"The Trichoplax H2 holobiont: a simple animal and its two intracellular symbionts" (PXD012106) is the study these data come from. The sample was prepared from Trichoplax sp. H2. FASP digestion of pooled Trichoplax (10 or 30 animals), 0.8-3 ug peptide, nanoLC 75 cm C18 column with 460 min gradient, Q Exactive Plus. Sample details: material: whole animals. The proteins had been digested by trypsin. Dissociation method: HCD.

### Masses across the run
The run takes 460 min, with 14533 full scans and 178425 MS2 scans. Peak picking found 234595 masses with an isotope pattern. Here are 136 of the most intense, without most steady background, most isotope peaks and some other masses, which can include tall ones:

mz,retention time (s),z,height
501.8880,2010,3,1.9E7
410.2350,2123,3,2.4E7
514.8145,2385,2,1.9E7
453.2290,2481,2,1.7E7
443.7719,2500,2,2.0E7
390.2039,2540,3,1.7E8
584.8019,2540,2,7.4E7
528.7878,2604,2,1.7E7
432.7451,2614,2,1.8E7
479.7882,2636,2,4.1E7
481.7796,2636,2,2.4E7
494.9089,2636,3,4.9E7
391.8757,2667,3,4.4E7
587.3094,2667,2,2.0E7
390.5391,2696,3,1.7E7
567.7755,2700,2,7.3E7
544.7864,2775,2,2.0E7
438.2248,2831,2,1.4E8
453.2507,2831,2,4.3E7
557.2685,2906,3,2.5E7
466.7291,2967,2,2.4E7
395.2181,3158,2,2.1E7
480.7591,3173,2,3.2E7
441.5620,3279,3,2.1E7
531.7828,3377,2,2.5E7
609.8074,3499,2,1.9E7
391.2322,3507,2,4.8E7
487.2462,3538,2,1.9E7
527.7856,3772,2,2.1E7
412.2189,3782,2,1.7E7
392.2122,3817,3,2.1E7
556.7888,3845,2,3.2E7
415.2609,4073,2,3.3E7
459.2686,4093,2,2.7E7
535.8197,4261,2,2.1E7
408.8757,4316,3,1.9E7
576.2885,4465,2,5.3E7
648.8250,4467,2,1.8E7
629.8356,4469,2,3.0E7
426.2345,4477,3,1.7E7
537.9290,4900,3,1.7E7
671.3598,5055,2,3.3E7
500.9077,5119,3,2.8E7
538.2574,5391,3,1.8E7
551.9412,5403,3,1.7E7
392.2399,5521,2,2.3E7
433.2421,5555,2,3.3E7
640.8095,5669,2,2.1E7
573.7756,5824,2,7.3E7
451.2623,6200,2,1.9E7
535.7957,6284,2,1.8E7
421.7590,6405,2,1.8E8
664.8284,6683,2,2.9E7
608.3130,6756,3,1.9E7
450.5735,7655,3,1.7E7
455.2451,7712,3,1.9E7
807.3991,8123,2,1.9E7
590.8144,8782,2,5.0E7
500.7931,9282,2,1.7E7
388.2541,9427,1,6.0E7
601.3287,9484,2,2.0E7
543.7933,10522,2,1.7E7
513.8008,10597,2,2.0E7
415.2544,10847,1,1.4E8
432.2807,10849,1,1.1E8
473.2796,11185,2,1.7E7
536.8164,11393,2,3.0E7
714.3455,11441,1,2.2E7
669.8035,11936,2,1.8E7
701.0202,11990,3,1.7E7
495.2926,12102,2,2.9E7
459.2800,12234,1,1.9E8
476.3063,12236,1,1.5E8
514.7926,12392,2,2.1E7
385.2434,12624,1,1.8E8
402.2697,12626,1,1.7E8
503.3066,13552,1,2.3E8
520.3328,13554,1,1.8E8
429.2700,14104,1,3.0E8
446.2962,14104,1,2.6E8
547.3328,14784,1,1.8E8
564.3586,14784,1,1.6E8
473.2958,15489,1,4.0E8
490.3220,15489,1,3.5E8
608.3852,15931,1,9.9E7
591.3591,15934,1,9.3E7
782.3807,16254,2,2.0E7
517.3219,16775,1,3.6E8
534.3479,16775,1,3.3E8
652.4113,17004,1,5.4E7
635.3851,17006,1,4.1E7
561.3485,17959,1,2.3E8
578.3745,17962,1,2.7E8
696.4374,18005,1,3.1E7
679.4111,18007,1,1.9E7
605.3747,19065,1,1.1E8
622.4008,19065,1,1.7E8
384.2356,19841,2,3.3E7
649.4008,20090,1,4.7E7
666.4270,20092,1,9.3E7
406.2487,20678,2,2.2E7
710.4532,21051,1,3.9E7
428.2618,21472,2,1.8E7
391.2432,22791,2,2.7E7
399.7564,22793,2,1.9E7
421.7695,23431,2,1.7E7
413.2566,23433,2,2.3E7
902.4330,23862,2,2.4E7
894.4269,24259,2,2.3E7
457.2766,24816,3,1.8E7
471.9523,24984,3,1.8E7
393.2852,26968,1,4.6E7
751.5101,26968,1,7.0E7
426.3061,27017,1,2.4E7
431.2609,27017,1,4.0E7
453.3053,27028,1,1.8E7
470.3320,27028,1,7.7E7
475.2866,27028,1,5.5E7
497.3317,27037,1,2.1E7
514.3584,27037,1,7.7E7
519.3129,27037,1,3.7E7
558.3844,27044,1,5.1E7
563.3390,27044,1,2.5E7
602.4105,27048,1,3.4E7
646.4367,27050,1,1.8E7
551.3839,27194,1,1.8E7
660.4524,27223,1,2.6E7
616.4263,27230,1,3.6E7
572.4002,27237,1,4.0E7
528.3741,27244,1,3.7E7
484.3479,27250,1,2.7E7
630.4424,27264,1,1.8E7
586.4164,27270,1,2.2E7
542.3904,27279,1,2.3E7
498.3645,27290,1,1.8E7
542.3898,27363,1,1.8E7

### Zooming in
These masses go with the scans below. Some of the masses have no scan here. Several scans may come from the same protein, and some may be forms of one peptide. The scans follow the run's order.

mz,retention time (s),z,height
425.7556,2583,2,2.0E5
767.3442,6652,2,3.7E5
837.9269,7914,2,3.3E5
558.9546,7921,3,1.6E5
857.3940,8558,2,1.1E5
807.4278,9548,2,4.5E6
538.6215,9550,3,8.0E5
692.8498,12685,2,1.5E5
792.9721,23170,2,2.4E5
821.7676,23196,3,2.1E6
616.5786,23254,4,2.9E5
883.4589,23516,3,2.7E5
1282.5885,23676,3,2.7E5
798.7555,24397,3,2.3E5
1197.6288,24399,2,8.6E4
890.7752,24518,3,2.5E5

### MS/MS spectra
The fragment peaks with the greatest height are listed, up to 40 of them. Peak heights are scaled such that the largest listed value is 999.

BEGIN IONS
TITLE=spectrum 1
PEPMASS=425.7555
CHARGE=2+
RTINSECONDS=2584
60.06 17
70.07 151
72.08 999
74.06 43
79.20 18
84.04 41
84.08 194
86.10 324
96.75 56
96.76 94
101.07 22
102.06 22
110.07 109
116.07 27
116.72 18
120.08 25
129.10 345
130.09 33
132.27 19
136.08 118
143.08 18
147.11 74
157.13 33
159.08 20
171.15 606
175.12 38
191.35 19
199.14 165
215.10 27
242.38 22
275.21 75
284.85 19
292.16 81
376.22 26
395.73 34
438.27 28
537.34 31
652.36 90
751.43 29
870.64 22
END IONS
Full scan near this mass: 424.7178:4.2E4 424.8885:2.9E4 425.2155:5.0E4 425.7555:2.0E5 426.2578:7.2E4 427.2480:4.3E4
Matches:
1) VVDVYKK | confident
From: Uncharacterized protein (TRIADDRAFT_51891, B3RL62, Trichoplax adhaerens)
Ions assigned: 72.08 is immonium V, 84.08 is immonium K-NH3, 129.10 is y1-H2O, 130.09 is y1-NH3, 136.08 is immonium Y, 147.11 is y1, 171.15 is a2, 199.14 is b2, 215.10 is internal VD, 275.21 is y2, 292.16 is internal YK, 376.22 is y6++, 438.27 is y3, 537.34 is y4, 652.36 is y5, 751.43 is y6

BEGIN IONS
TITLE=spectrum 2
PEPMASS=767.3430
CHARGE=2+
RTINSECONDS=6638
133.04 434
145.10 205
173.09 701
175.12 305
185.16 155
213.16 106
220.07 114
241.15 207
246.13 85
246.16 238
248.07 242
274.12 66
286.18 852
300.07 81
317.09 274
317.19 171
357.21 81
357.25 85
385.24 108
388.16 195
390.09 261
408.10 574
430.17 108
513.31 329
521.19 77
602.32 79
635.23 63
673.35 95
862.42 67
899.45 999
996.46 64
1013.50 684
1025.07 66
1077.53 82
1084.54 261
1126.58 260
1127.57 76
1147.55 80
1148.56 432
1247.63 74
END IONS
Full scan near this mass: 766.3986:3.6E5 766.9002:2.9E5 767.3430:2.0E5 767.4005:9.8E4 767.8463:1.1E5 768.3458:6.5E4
Matches:
1) C(cam)SC(cam)INPEAENIAR | confident
From: Solute carrier organic anion transporter family member (TRIADDRAFT_1068, B3RLL1, Trichoplax adhaerens)
Ions assigned: 133.04 is a1, 175.12 is y1, 220.07 is a2, 246.13 is internal C(cam)I-CO, 246.16 is y2, 248.07 is b2, 274.12 is internal C(cam)I, 388.16 is internal C(cam)IN, 390.09 is b3-H2O, 408.10 is b3, 521.19 is b4, 602.32 is y5, 635.23 is b5, 673.35 is y6, 899.45 is y8, 996.46 is y9-NH3, 1013.50 is y9, 1126.58 is y10

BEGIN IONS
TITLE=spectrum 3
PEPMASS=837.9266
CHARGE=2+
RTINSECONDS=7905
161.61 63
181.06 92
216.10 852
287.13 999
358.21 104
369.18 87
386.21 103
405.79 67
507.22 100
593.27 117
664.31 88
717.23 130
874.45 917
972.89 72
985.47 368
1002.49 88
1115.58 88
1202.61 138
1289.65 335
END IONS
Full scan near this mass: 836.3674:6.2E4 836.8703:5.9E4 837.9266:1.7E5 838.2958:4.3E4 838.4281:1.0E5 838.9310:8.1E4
Matches:
1) SQAVSSIQPLATC(cam)NAK | confident
From: Solute carrier organic anion transporter family member (TRIADDRAFT_1068, B3RLL1, Trichoplax adhaerens)
Ions assigned: 216.10 is b2, 287.13 is b3, 358.21 is a4, 369.18 is b4-NH3, 386.21 is b4, 593.27 is y5, 664.31 is y6, 874.45 is y8, 985.47 is y9-NH3, 1002.49 is y9, 1115.58 is y10, 1202.61 is y11, 1289.65 is y12

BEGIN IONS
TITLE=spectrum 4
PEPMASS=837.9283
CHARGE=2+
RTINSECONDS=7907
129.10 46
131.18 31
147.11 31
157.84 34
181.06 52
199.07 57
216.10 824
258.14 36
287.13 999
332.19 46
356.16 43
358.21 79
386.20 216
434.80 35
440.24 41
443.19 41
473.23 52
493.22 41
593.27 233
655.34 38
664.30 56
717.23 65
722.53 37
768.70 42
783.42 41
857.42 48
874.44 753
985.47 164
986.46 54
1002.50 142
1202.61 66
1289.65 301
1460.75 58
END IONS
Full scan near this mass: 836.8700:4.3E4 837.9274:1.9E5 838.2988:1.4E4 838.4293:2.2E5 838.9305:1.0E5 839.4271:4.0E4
The same precursor as scan 3 and at about the same time. The peaks in common include that scan's b3, b4, y5, y6, y8, y9, y11 and y12.
Matches:
1) SQAVSSIQPLATC(cam)NAK | confident
From: Solute carrier organic anion transporter family member (TRIADDRAFT_1068, B3RLL1, Trichoplax adhaerens)
Ions assigned: 129.10 is y1-H2O, 147.11 is y1, 199.07 is b2-NH3, 216.10 is b2, 258.14 is internal AVS, 287.13 is b3, 332.19 is y3, 358.21 is a4, 386.20 is b4, 473.23 is b5, 593.27 is y5, 655.34 is b7-H2O, 664.30 is y6, 857.42 is y8-NH3, 874.44 is y8, 985.47 is y9-NH3, 1002.50 is y9, 1202.61 is y11, 1289.65 is y12

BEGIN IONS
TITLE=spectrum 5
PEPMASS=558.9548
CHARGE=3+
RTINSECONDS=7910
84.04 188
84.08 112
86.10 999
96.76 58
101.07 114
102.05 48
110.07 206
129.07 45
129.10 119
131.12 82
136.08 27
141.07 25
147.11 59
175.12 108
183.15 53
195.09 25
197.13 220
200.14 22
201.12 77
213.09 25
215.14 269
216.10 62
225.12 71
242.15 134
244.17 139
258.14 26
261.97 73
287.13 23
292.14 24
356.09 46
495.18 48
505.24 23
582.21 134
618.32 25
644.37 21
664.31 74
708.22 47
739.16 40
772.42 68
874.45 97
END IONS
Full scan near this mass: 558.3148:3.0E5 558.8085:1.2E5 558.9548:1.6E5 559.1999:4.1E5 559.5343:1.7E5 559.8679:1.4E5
Same neutral mass as scan 4, at another charge and at about the same time. Recurring here: scan 4's b2, b3, y1, y6 and y8.
Matches:
1) SQAVSSIQPLATC(cam)NAK | fairly confident
From: Solute carrier organic anion transporter family member (TRIADDRAFT_1068, B3RLL1, Trichoplax adhaerens)
Ions assigned: 84.04 is immonium Q-NH3, 84.08 is immonium K-NH3, 86.10 is immonium L/I, 101.07 is immonium Q, 129.10 is y1-H2O, 147.11 is y1, 200.14 is y2-H2O, 201.12 is y2-NH3, 216.10 is b2, 258.14 is internal AVS, 287.13 is b3, 664.31 is y6, 874.45 is y8

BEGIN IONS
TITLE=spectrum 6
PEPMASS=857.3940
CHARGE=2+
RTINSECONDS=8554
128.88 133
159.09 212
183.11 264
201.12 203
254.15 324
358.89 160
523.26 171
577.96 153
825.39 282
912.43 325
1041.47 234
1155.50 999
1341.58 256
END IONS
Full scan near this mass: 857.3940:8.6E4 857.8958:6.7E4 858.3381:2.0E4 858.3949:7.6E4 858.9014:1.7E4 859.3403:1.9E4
Matches:
1) LSATWNESSTNSNFR | confident
From: Uncharacterized protein (TRIADDRAFT_51891, B3RL62, Trichoplax adhaerens)
Ions assigned: 159.09 is immonium W, 183.11 is b2-H2O, 201.12 is b2, 254.15 is b3-H2O, 523.26 is y4, 825.39 is y7, 912.43 is y8, 1041.47 is y9, 1155.50 is y10, 1341.58 is y11

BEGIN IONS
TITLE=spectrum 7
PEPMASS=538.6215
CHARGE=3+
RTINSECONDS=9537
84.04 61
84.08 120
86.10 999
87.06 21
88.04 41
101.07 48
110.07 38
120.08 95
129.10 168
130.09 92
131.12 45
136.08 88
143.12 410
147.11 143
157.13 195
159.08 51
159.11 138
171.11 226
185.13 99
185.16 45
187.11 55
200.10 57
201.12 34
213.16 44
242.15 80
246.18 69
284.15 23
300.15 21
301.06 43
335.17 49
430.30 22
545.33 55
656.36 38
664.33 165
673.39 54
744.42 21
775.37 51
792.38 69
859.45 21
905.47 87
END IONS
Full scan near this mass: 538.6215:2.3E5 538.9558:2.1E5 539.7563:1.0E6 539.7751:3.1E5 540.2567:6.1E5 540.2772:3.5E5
Matches:
1) ALAQNSGLDAQDAIVK | confident
From: T-complex protein 1 subunit zeta (TRIADDRAFT_38421, B3SAN6, Trichoplax adhaerens)
Ions assigned: 84.04 is immonium Q-NH3, 84.08 is immonium K-NH3, 86.10 is immonium L/I, 87.06 is immonium N, 88.04 is immonium D, 101.07 is immonium Q, 129.10 is y1-H2O, 130.09 is y1-NH3, 143.12 is internal GL-CO, 147.11 is y1, 157.13 is a2, 171.11 is internal GL, 185.13 is b2, 185.16 is internal IV-CO, 200.10 is internal AQ, 213.16 is internal IV, 246.18 is y2, 300.15 is internal LDA, 430.30 is y4, 545.33 is y5, 656.36 is y6-NH3, 673.39 is y6, 744.42 is y7, 859.45 is y8

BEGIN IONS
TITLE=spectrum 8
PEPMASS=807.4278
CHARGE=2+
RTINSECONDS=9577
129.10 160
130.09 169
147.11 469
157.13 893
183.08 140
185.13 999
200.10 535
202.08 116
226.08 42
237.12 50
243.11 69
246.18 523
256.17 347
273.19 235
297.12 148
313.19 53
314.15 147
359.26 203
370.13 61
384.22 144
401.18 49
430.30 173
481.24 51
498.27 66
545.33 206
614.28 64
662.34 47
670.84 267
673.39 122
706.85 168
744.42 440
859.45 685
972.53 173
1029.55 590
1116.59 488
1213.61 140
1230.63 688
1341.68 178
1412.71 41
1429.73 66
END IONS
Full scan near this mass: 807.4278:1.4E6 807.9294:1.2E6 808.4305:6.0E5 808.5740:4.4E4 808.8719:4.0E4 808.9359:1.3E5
The same neutral mass as scan 7, at another charge. Recurring here: scan 7's b2, y1, y2, y4, y5, y6, y7 and y8.
Matches:
1) ALAQNSGLDAQDAIVK | confident
From: T-complex protein 1 subunit zeta (TRIADDRAFT_38421, B3SAN6, Trichoplax adhaerens)
Ions assigned: 129.10 is y1-H2O, 130.09 is y1-NH3, 147.11 is y1, 157.13 is a2, 185.13 is b2, 200.10 is internal AQ, 202.08 is internal NS, 243.11 is internal QN, 246.18 is y2, 256.17 is b3, 313.19 is internal LAQ, 314.15 is internal AQN, 359.26 is y3, 384.22 is b4, 401.18 is internal AQNS, 430.30 is y4, 481.24 is b5-NH3, 498.27 is b5, 545.33 is y5, 670.84 is y13-H2O++, 673.39 is y6, 706.85 is y14-NH3++, 744.42 is y7, 859.45 is y8, 972.53 is y9, 1029.55 is y10, 1116.59 is y11, 1213.61 is y12-NH3, 1230.63 is y12, 1412.71 is y14-NH3, 1429.73 is y14

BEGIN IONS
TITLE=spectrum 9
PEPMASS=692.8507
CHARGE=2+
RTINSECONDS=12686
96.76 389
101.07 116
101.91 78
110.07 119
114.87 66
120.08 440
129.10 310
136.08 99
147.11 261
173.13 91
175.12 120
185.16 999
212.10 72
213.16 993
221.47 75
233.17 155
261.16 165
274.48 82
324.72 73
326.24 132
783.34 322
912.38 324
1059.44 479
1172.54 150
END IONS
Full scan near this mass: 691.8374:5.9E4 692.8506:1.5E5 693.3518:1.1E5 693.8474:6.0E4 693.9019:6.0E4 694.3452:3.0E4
Matches: none found

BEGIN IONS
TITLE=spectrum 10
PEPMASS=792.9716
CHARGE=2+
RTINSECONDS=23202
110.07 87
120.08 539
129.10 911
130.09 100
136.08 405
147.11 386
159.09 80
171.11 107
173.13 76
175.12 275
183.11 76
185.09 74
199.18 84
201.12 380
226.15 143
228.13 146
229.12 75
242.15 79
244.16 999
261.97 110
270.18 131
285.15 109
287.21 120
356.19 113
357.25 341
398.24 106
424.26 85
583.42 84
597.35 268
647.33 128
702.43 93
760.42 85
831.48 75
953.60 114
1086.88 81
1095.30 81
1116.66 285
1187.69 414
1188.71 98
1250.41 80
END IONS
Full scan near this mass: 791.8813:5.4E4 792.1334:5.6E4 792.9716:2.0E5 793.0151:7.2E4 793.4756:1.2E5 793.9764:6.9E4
Matches:
1) LGVQAYADALLIIPK | confident
From: T-complex protein 1 subunit zeta (TRIADDRAFT_38421, B3SAN6, Trichoplax adhaerens)
Ions assigned: 129.10 is y1-H2O, 130.09 is y1-NH3, 136.08 is immonium Y, 147.11 is y1, 171.11 is b2, 226.15 is y2-H2O, 228.13 is internal VQ, 244.16 is y2, 270.18 is b3, 285.15 is internal GVQ, 356.19 is internal GVQA, 357.25 is y3, 398.24 is b4, 583.42 is y5, 953.60 is y9, 1116.66 is y10, 1187.69 is y11

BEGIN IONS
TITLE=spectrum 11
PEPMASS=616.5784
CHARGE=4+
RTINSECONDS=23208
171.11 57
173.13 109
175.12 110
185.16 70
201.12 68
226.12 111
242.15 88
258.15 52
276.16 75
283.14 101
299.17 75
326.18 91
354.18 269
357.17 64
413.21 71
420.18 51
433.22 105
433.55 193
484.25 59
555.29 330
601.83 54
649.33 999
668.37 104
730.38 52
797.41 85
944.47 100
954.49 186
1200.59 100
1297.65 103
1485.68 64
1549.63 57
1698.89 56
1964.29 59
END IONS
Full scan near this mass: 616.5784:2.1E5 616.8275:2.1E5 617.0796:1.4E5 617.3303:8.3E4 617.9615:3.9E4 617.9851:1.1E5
Matches:
1) AVLNAIEDGALVPGAGAFEIAAHEK | fairly confident
From: T-complex protein 1 subunit zeta (TRIADDRAFT_38421, B3SAN6, Trichoplax adhaerens)
Ions assigned: 171.11 is b2, 226.12 is internal PGA, 242.15 is internal GAL, 258.15 is y2-H2O, 276.16 is y2, 283.14 is internal PGAG, 299.17 is internal LNA, 326.18 is y6-NH3++, 354.18 is internal PGAGA, 357.17 is internal DGAL, 413.21 is y3, 433.22 is y13+++, 484.25 is y4, 555.29 is y5, 649.33 is y13++, 668.37 is y6, 797.41 is y7, 944.47 is y8, 954.49 is b10, 1200.59 is y12, 1297.65 is y13

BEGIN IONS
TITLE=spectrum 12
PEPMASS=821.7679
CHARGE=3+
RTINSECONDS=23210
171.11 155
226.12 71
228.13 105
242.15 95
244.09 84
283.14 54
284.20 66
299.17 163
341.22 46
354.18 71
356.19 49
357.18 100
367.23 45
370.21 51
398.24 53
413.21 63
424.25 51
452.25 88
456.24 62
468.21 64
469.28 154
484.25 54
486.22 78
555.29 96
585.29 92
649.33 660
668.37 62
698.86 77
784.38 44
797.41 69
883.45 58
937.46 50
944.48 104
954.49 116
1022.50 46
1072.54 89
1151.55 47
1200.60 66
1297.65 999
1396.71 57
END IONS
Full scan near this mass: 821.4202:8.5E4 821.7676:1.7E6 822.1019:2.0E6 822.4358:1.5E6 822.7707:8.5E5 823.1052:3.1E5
The same neutral mass as scan 11, in a different charge state and at about the same time. Shared peaks include that scan's y4, y5, y6, y7, y8, y12, y13 and y13++.
Matches:
1) AVLNAIEDGALVPGAGAFEIAAHEK | confident
From: T-complex protein 1 subunit zeta (TRIADDRAFT_38421, B3SAN6, Trichoplax adhaerens)
Ions assigned: 171.11 is b2, 226.12 is internal PGA, 228.13 is internal LN, 242.15 is internal GAL, 244.09 is internal DGA, 283.14 is internal PGAG, 284.20 is b3, 299.17 is internal LNA, 341.22 is internal GALV, 354.18 is internal PGAGA, 357.18 is internal DGAL, 367.23 is internal LVPG, 398.24 is b4, 413.21 is y3, 452.25 is b5-NH3, 469.28 is b5, 484.25 is y4, 555.29 is y5, 649.33 is y13++, 668.37 is y6, 698.86 is y14++, 797.41 is y7, 883.45 is b9, 937.46 is b10-NH3, 944.48 is y8, 954.49 is b10, 1072.54 is y10, 1200.60 is y12, 1297.65 is y13, 1396.71 is y14

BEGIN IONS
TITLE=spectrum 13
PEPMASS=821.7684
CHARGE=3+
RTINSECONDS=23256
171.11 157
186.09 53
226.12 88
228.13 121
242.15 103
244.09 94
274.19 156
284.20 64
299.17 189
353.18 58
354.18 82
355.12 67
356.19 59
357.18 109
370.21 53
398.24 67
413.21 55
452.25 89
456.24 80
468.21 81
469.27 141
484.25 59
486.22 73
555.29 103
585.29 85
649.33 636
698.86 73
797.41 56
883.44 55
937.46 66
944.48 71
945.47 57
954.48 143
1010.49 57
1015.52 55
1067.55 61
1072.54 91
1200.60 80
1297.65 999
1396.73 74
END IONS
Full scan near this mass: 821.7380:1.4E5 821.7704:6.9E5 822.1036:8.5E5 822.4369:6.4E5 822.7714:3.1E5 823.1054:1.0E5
Same neutral mass as scan 11, at another charge. The peaks in common include scan 11's y3, y4, y5, y7, y8, y12, y13 and y13++.
Matches:
1) AVLNAIEDGALVPGAGAFEIAAHEK | confident
From: T-complex protein 1 subunit zeta (TRIADDRAFT_38421, B3SAN6, Trichoplax adhaerens)
Ions assigned: 171.11 is b2, 186.09 is internal NA, 226.12 is internal PGA, 228.13 is internal LN, 242.15 is internal GAL, 244.09 is internal DGA, 284.20 is b3, 299.17 is internal LNA, 354.18 is internal PGAGA, 357.18 is internal DGAL, 398.24 is b4, 413.21 is y3, 452.25 is b5-NH3, 469.27 is b5, 484.25 is y4, 555.29 is y5, 649.33 is y13++, 698.86 is y14++, 797.41 is y7, 883.44 is b9, 937.46 is b10-NH3, 944.48 is y8, 954.48 is b10, 1015.52 is y9, 1072.54 is y10, 1200.60 is y12, 1297.65 is y13, 1396.73 is y14

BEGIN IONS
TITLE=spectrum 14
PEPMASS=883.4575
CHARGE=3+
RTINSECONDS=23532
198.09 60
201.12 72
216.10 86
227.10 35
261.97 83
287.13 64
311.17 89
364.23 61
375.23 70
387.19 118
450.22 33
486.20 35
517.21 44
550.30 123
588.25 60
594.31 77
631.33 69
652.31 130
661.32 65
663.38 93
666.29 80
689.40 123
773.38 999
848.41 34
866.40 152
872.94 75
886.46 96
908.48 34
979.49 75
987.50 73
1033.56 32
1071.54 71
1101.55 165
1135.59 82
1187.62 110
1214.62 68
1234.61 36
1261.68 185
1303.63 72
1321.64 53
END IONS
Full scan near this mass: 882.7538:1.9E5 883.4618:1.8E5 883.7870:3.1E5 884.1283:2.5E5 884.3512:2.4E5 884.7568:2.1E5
Matches:
1) ILHSLEQSYYSILNTIPGEDVTR | confident
From: GTP cyclohydrolase 1 (TRIADDRAFT_19344, B3RJS9, Trichoplax adhaerens)
Ions assigned: 198.09 is internal QS-H2O, 201.12 is internal SL, 216.10 is internal QS, 364.23 is b3, 375.23 is y3, 387.19 is y7++, 652.31 is b11-H2O++, 661.32 is b11++, 773.38 is y7, 872.94 is b15-H2O++, 886.46 is y8, 908.48 is b8, 987.50 is y9, 1071.54 is b9, 1101.55 is y10, 1234.61 is b10, 1303.63 is b11-H2O, 1321.64 is b11
Another precursor seems to contribute: ANTAETVAC(cam)LQDLPMQELLGAQFK (3+, m/z 883.44): 287.13 is b3, 550.30 is y5, 663.38 is y6, 1033.56 is y9

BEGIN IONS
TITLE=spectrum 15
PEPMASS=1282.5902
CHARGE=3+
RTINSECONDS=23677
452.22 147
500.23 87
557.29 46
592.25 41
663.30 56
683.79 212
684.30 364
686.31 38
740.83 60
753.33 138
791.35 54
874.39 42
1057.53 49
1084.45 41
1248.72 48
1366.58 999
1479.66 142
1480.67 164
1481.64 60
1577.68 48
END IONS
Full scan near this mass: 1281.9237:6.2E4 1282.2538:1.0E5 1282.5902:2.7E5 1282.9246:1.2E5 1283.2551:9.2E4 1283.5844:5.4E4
Matches:
1) LQEEYQTN(deam)GTC(cam)VGLDLVSGDAIIPADC(cam)GIWDNYR isolated at M+2 | tentative
From: T-complex protein 1 subunit zeta (TRIADDRAFT_38421, B3SAN6, Trichoplax adhaerens), if the peptide is right
Ions assigned: 452.22 is y3, 500.23 is b4, 663.30 is b5, 683.79 is y11++, 684.30 is y11++ iso1, 753.33 is y5, 791.35 is b6, 874.39 is b7-H2O, 1366.58 is y11, 1479.66 is y12, 1480.67 is y12 iso1, 1481.64 is b13, 1577.68 is b14-NH3

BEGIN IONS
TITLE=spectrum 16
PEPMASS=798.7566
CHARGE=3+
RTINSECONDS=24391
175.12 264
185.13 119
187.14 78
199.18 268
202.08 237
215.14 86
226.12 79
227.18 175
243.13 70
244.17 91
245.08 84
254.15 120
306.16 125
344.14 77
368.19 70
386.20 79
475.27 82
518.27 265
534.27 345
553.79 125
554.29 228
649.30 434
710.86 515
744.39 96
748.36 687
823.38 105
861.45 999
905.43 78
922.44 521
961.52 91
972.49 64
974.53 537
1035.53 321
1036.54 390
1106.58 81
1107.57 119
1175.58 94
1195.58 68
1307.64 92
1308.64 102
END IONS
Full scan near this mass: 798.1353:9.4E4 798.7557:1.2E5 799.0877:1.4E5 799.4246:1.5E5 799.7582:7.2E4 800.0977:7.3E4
Matches:
1) (pyro)-QLLHSC(cam)TVIASNLLLVDEVMR | confident
From: T-complex protein 1 subunit zeta (TRIADDRAFT_38421, B3SAN6, Trichoplax adhaerens)
Ions assigned: 175.12 is y1, 185.13 is internal IA, 199.18 is internal LL-CO, 202.08 is internal SN, 227.18 is internal LL, 245.08 is internal DE, 306.16 is y2, 344.14 is internal VDE, 386.20 is internal IASN, 475.27 is b4, 518.27 is b9++, 534.27 is y4, 553.79 is b10++, 649.30 is y5, 710.86 is b13++, 748.36 is y6, 823.38 is b7, 861.45 is y7, 922.44 is b8, 974.53 is y8, 1035.53 is b9, 1036.54 is b19-NH3++, 1175.58 is b11-H2O, 1307.64 is b12, 1308.64 is b12 iso1

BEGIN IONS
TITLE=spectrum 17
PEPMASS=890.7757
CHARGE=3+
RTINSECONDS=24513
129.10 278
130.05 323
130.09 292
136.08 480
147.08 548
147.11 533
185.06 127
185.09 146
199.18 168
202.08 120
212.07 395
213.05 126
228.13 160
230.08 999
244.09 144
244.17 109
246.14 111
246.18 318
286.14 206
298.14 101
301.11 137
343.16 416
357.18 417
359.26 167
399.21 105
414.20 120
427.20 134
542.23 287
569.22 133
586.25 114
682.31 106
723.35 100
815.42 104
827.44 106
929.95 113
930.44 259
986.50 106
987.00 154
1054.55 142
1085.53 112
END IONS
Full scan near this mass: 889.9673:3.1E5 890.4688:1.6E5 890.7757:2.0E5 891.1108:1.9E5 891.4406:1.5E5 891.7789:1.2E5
Matches:
1) DNLNELINDALFNVDHDEMVIVK | confident
From: GTP cyclohydrolase 1 (TRIADDRAFT_19344, B3RJS9, Trichoplax adhaerens)
Ions assigned: 129.10 is y1-H2O, 130.09 is y1-NH3, 147.11 is y1, 202.08 is a2, 212.07 is b2-H2O, 213.05 is b2-NH3, 228.13 is internal NL, 230.08 is b2, 244.09 is internal NE, 246.18 is y2, 301.11 is internal NDA, 343.16 is b3, 357.18 is internal LNE, 359.26 is y3, 414.20 is internal INDA, 569.22 is b5-NH3, 586.25 is b5, 682.31 is b6-NH3, 723.35 is y12++, 815.42 is y14++, 929.95 is y16++, 986.50 is y17++, 987.00 is y17++ iso1, 1085.53 is y9

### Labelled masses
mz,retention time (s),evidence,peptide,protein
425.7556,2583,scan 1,VVDVYKK,Uncharacterized protein (B3RL62)
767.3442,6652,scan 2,C(cam)SC(cam)INPEAENIAR,Solute carrier organic anion transporter family member (B3RLL1)
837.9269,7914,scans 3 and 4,SQAVSSIQPLATC(cam)NAK,Solute carrier organic anion transporter family member (B3RLL1)
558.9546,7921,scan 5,SQAVSSIQPLATC(cam)NAK,Solute carrier organic anion transporter family member (B3RLL1)
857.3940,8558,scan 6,LSATWNESSTNSNFR,Uncharacterized protein (B3RL62)
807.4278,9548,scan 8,ALAQNSGLDAQDAIVK,T-complex protein 1 subunit zeta (B3SAN6)
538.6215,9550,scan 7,ALAQNSGLDAQDAIVK,T-complex protein 1 subunit zeta (B3SAN6)
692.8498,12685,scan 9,no label,-
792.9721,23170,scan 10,LGVQAYADALLIIPK,T-complex protein 1 subunit zeta (B3SAN6)
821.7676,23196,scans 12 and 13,AVLNAIEDGALVPGAGAFEIAAHEK,T-complex protein 1 subunit zeta (B3SAN6)
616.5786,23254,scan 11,AVLNAIEDGALVPGAGAFEIAAHEK,T-complex protein 1 subunit zeta (B3SAN6)
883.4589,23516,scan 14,ILHSLEQSYYSILNTIPGEDVTR,GTP cyclohydrolase 1 (B3RJS9)
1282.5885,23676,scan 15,LQEEYQTN(deam)GTC(cam)VGLDLVSGDAIIPADC(cam)GIWDNYR isolated at M+2 (uncertain),"T-complex protein 1 subunit zeta (B3SAN6), if the peptide is right"
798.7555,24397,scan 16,(pyro)-QLLHSC(cam)TVIASNLLLVDEVMR,T-complex protein 1 subunit zeta (B3SAN6)
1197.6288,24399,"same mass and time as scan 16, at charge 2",(pyro)-QLLHSC(cam)TVIASNLLLVDEVMR,T-complex protein 1 subunit zeta (B3SAN6)
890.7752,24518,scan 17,DNLNELINDALFNVDHDEMVIVK,GTP cyclohydrolase 1 (B3RJS9)

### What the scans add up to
- Scans 1 and 6: 2 peptides of Uncharacterized protein (TRIADDRAFT_51891, B3RL62, Trichoplax adhaerens). These scans cover residues 94-100 and 162-176 of its 335 residues.
- Scans 2, 3, 4 and 5: 2 peptides of Solute carrier organic anion transporter family member (TRIADDRAFT_1068, B3RLL1, Trichoplax adhaerens). These scans cover residues 424-439 and 483-495 of its 619 residues.
- Scans 7, 8, 10, 11, 12, 13 and 16: 4 peptides of T-complex protein 1 subunit zeta (TRIADDRAFT_38421, B3SAN6, Trichoplax adhaerens). These scans cover residues 397-421, 435-465 and 503-523 of its 531 residues. Scan 15 may belong here too.
- Scans 14 and 17: 2 peptides of GTP cyclohydrolase 1 (TRIADDRAFT_19344, B3RJS9, Trichoplax adhaerens). These scans cover residues 60-82 and 105-127 of its 244 residues.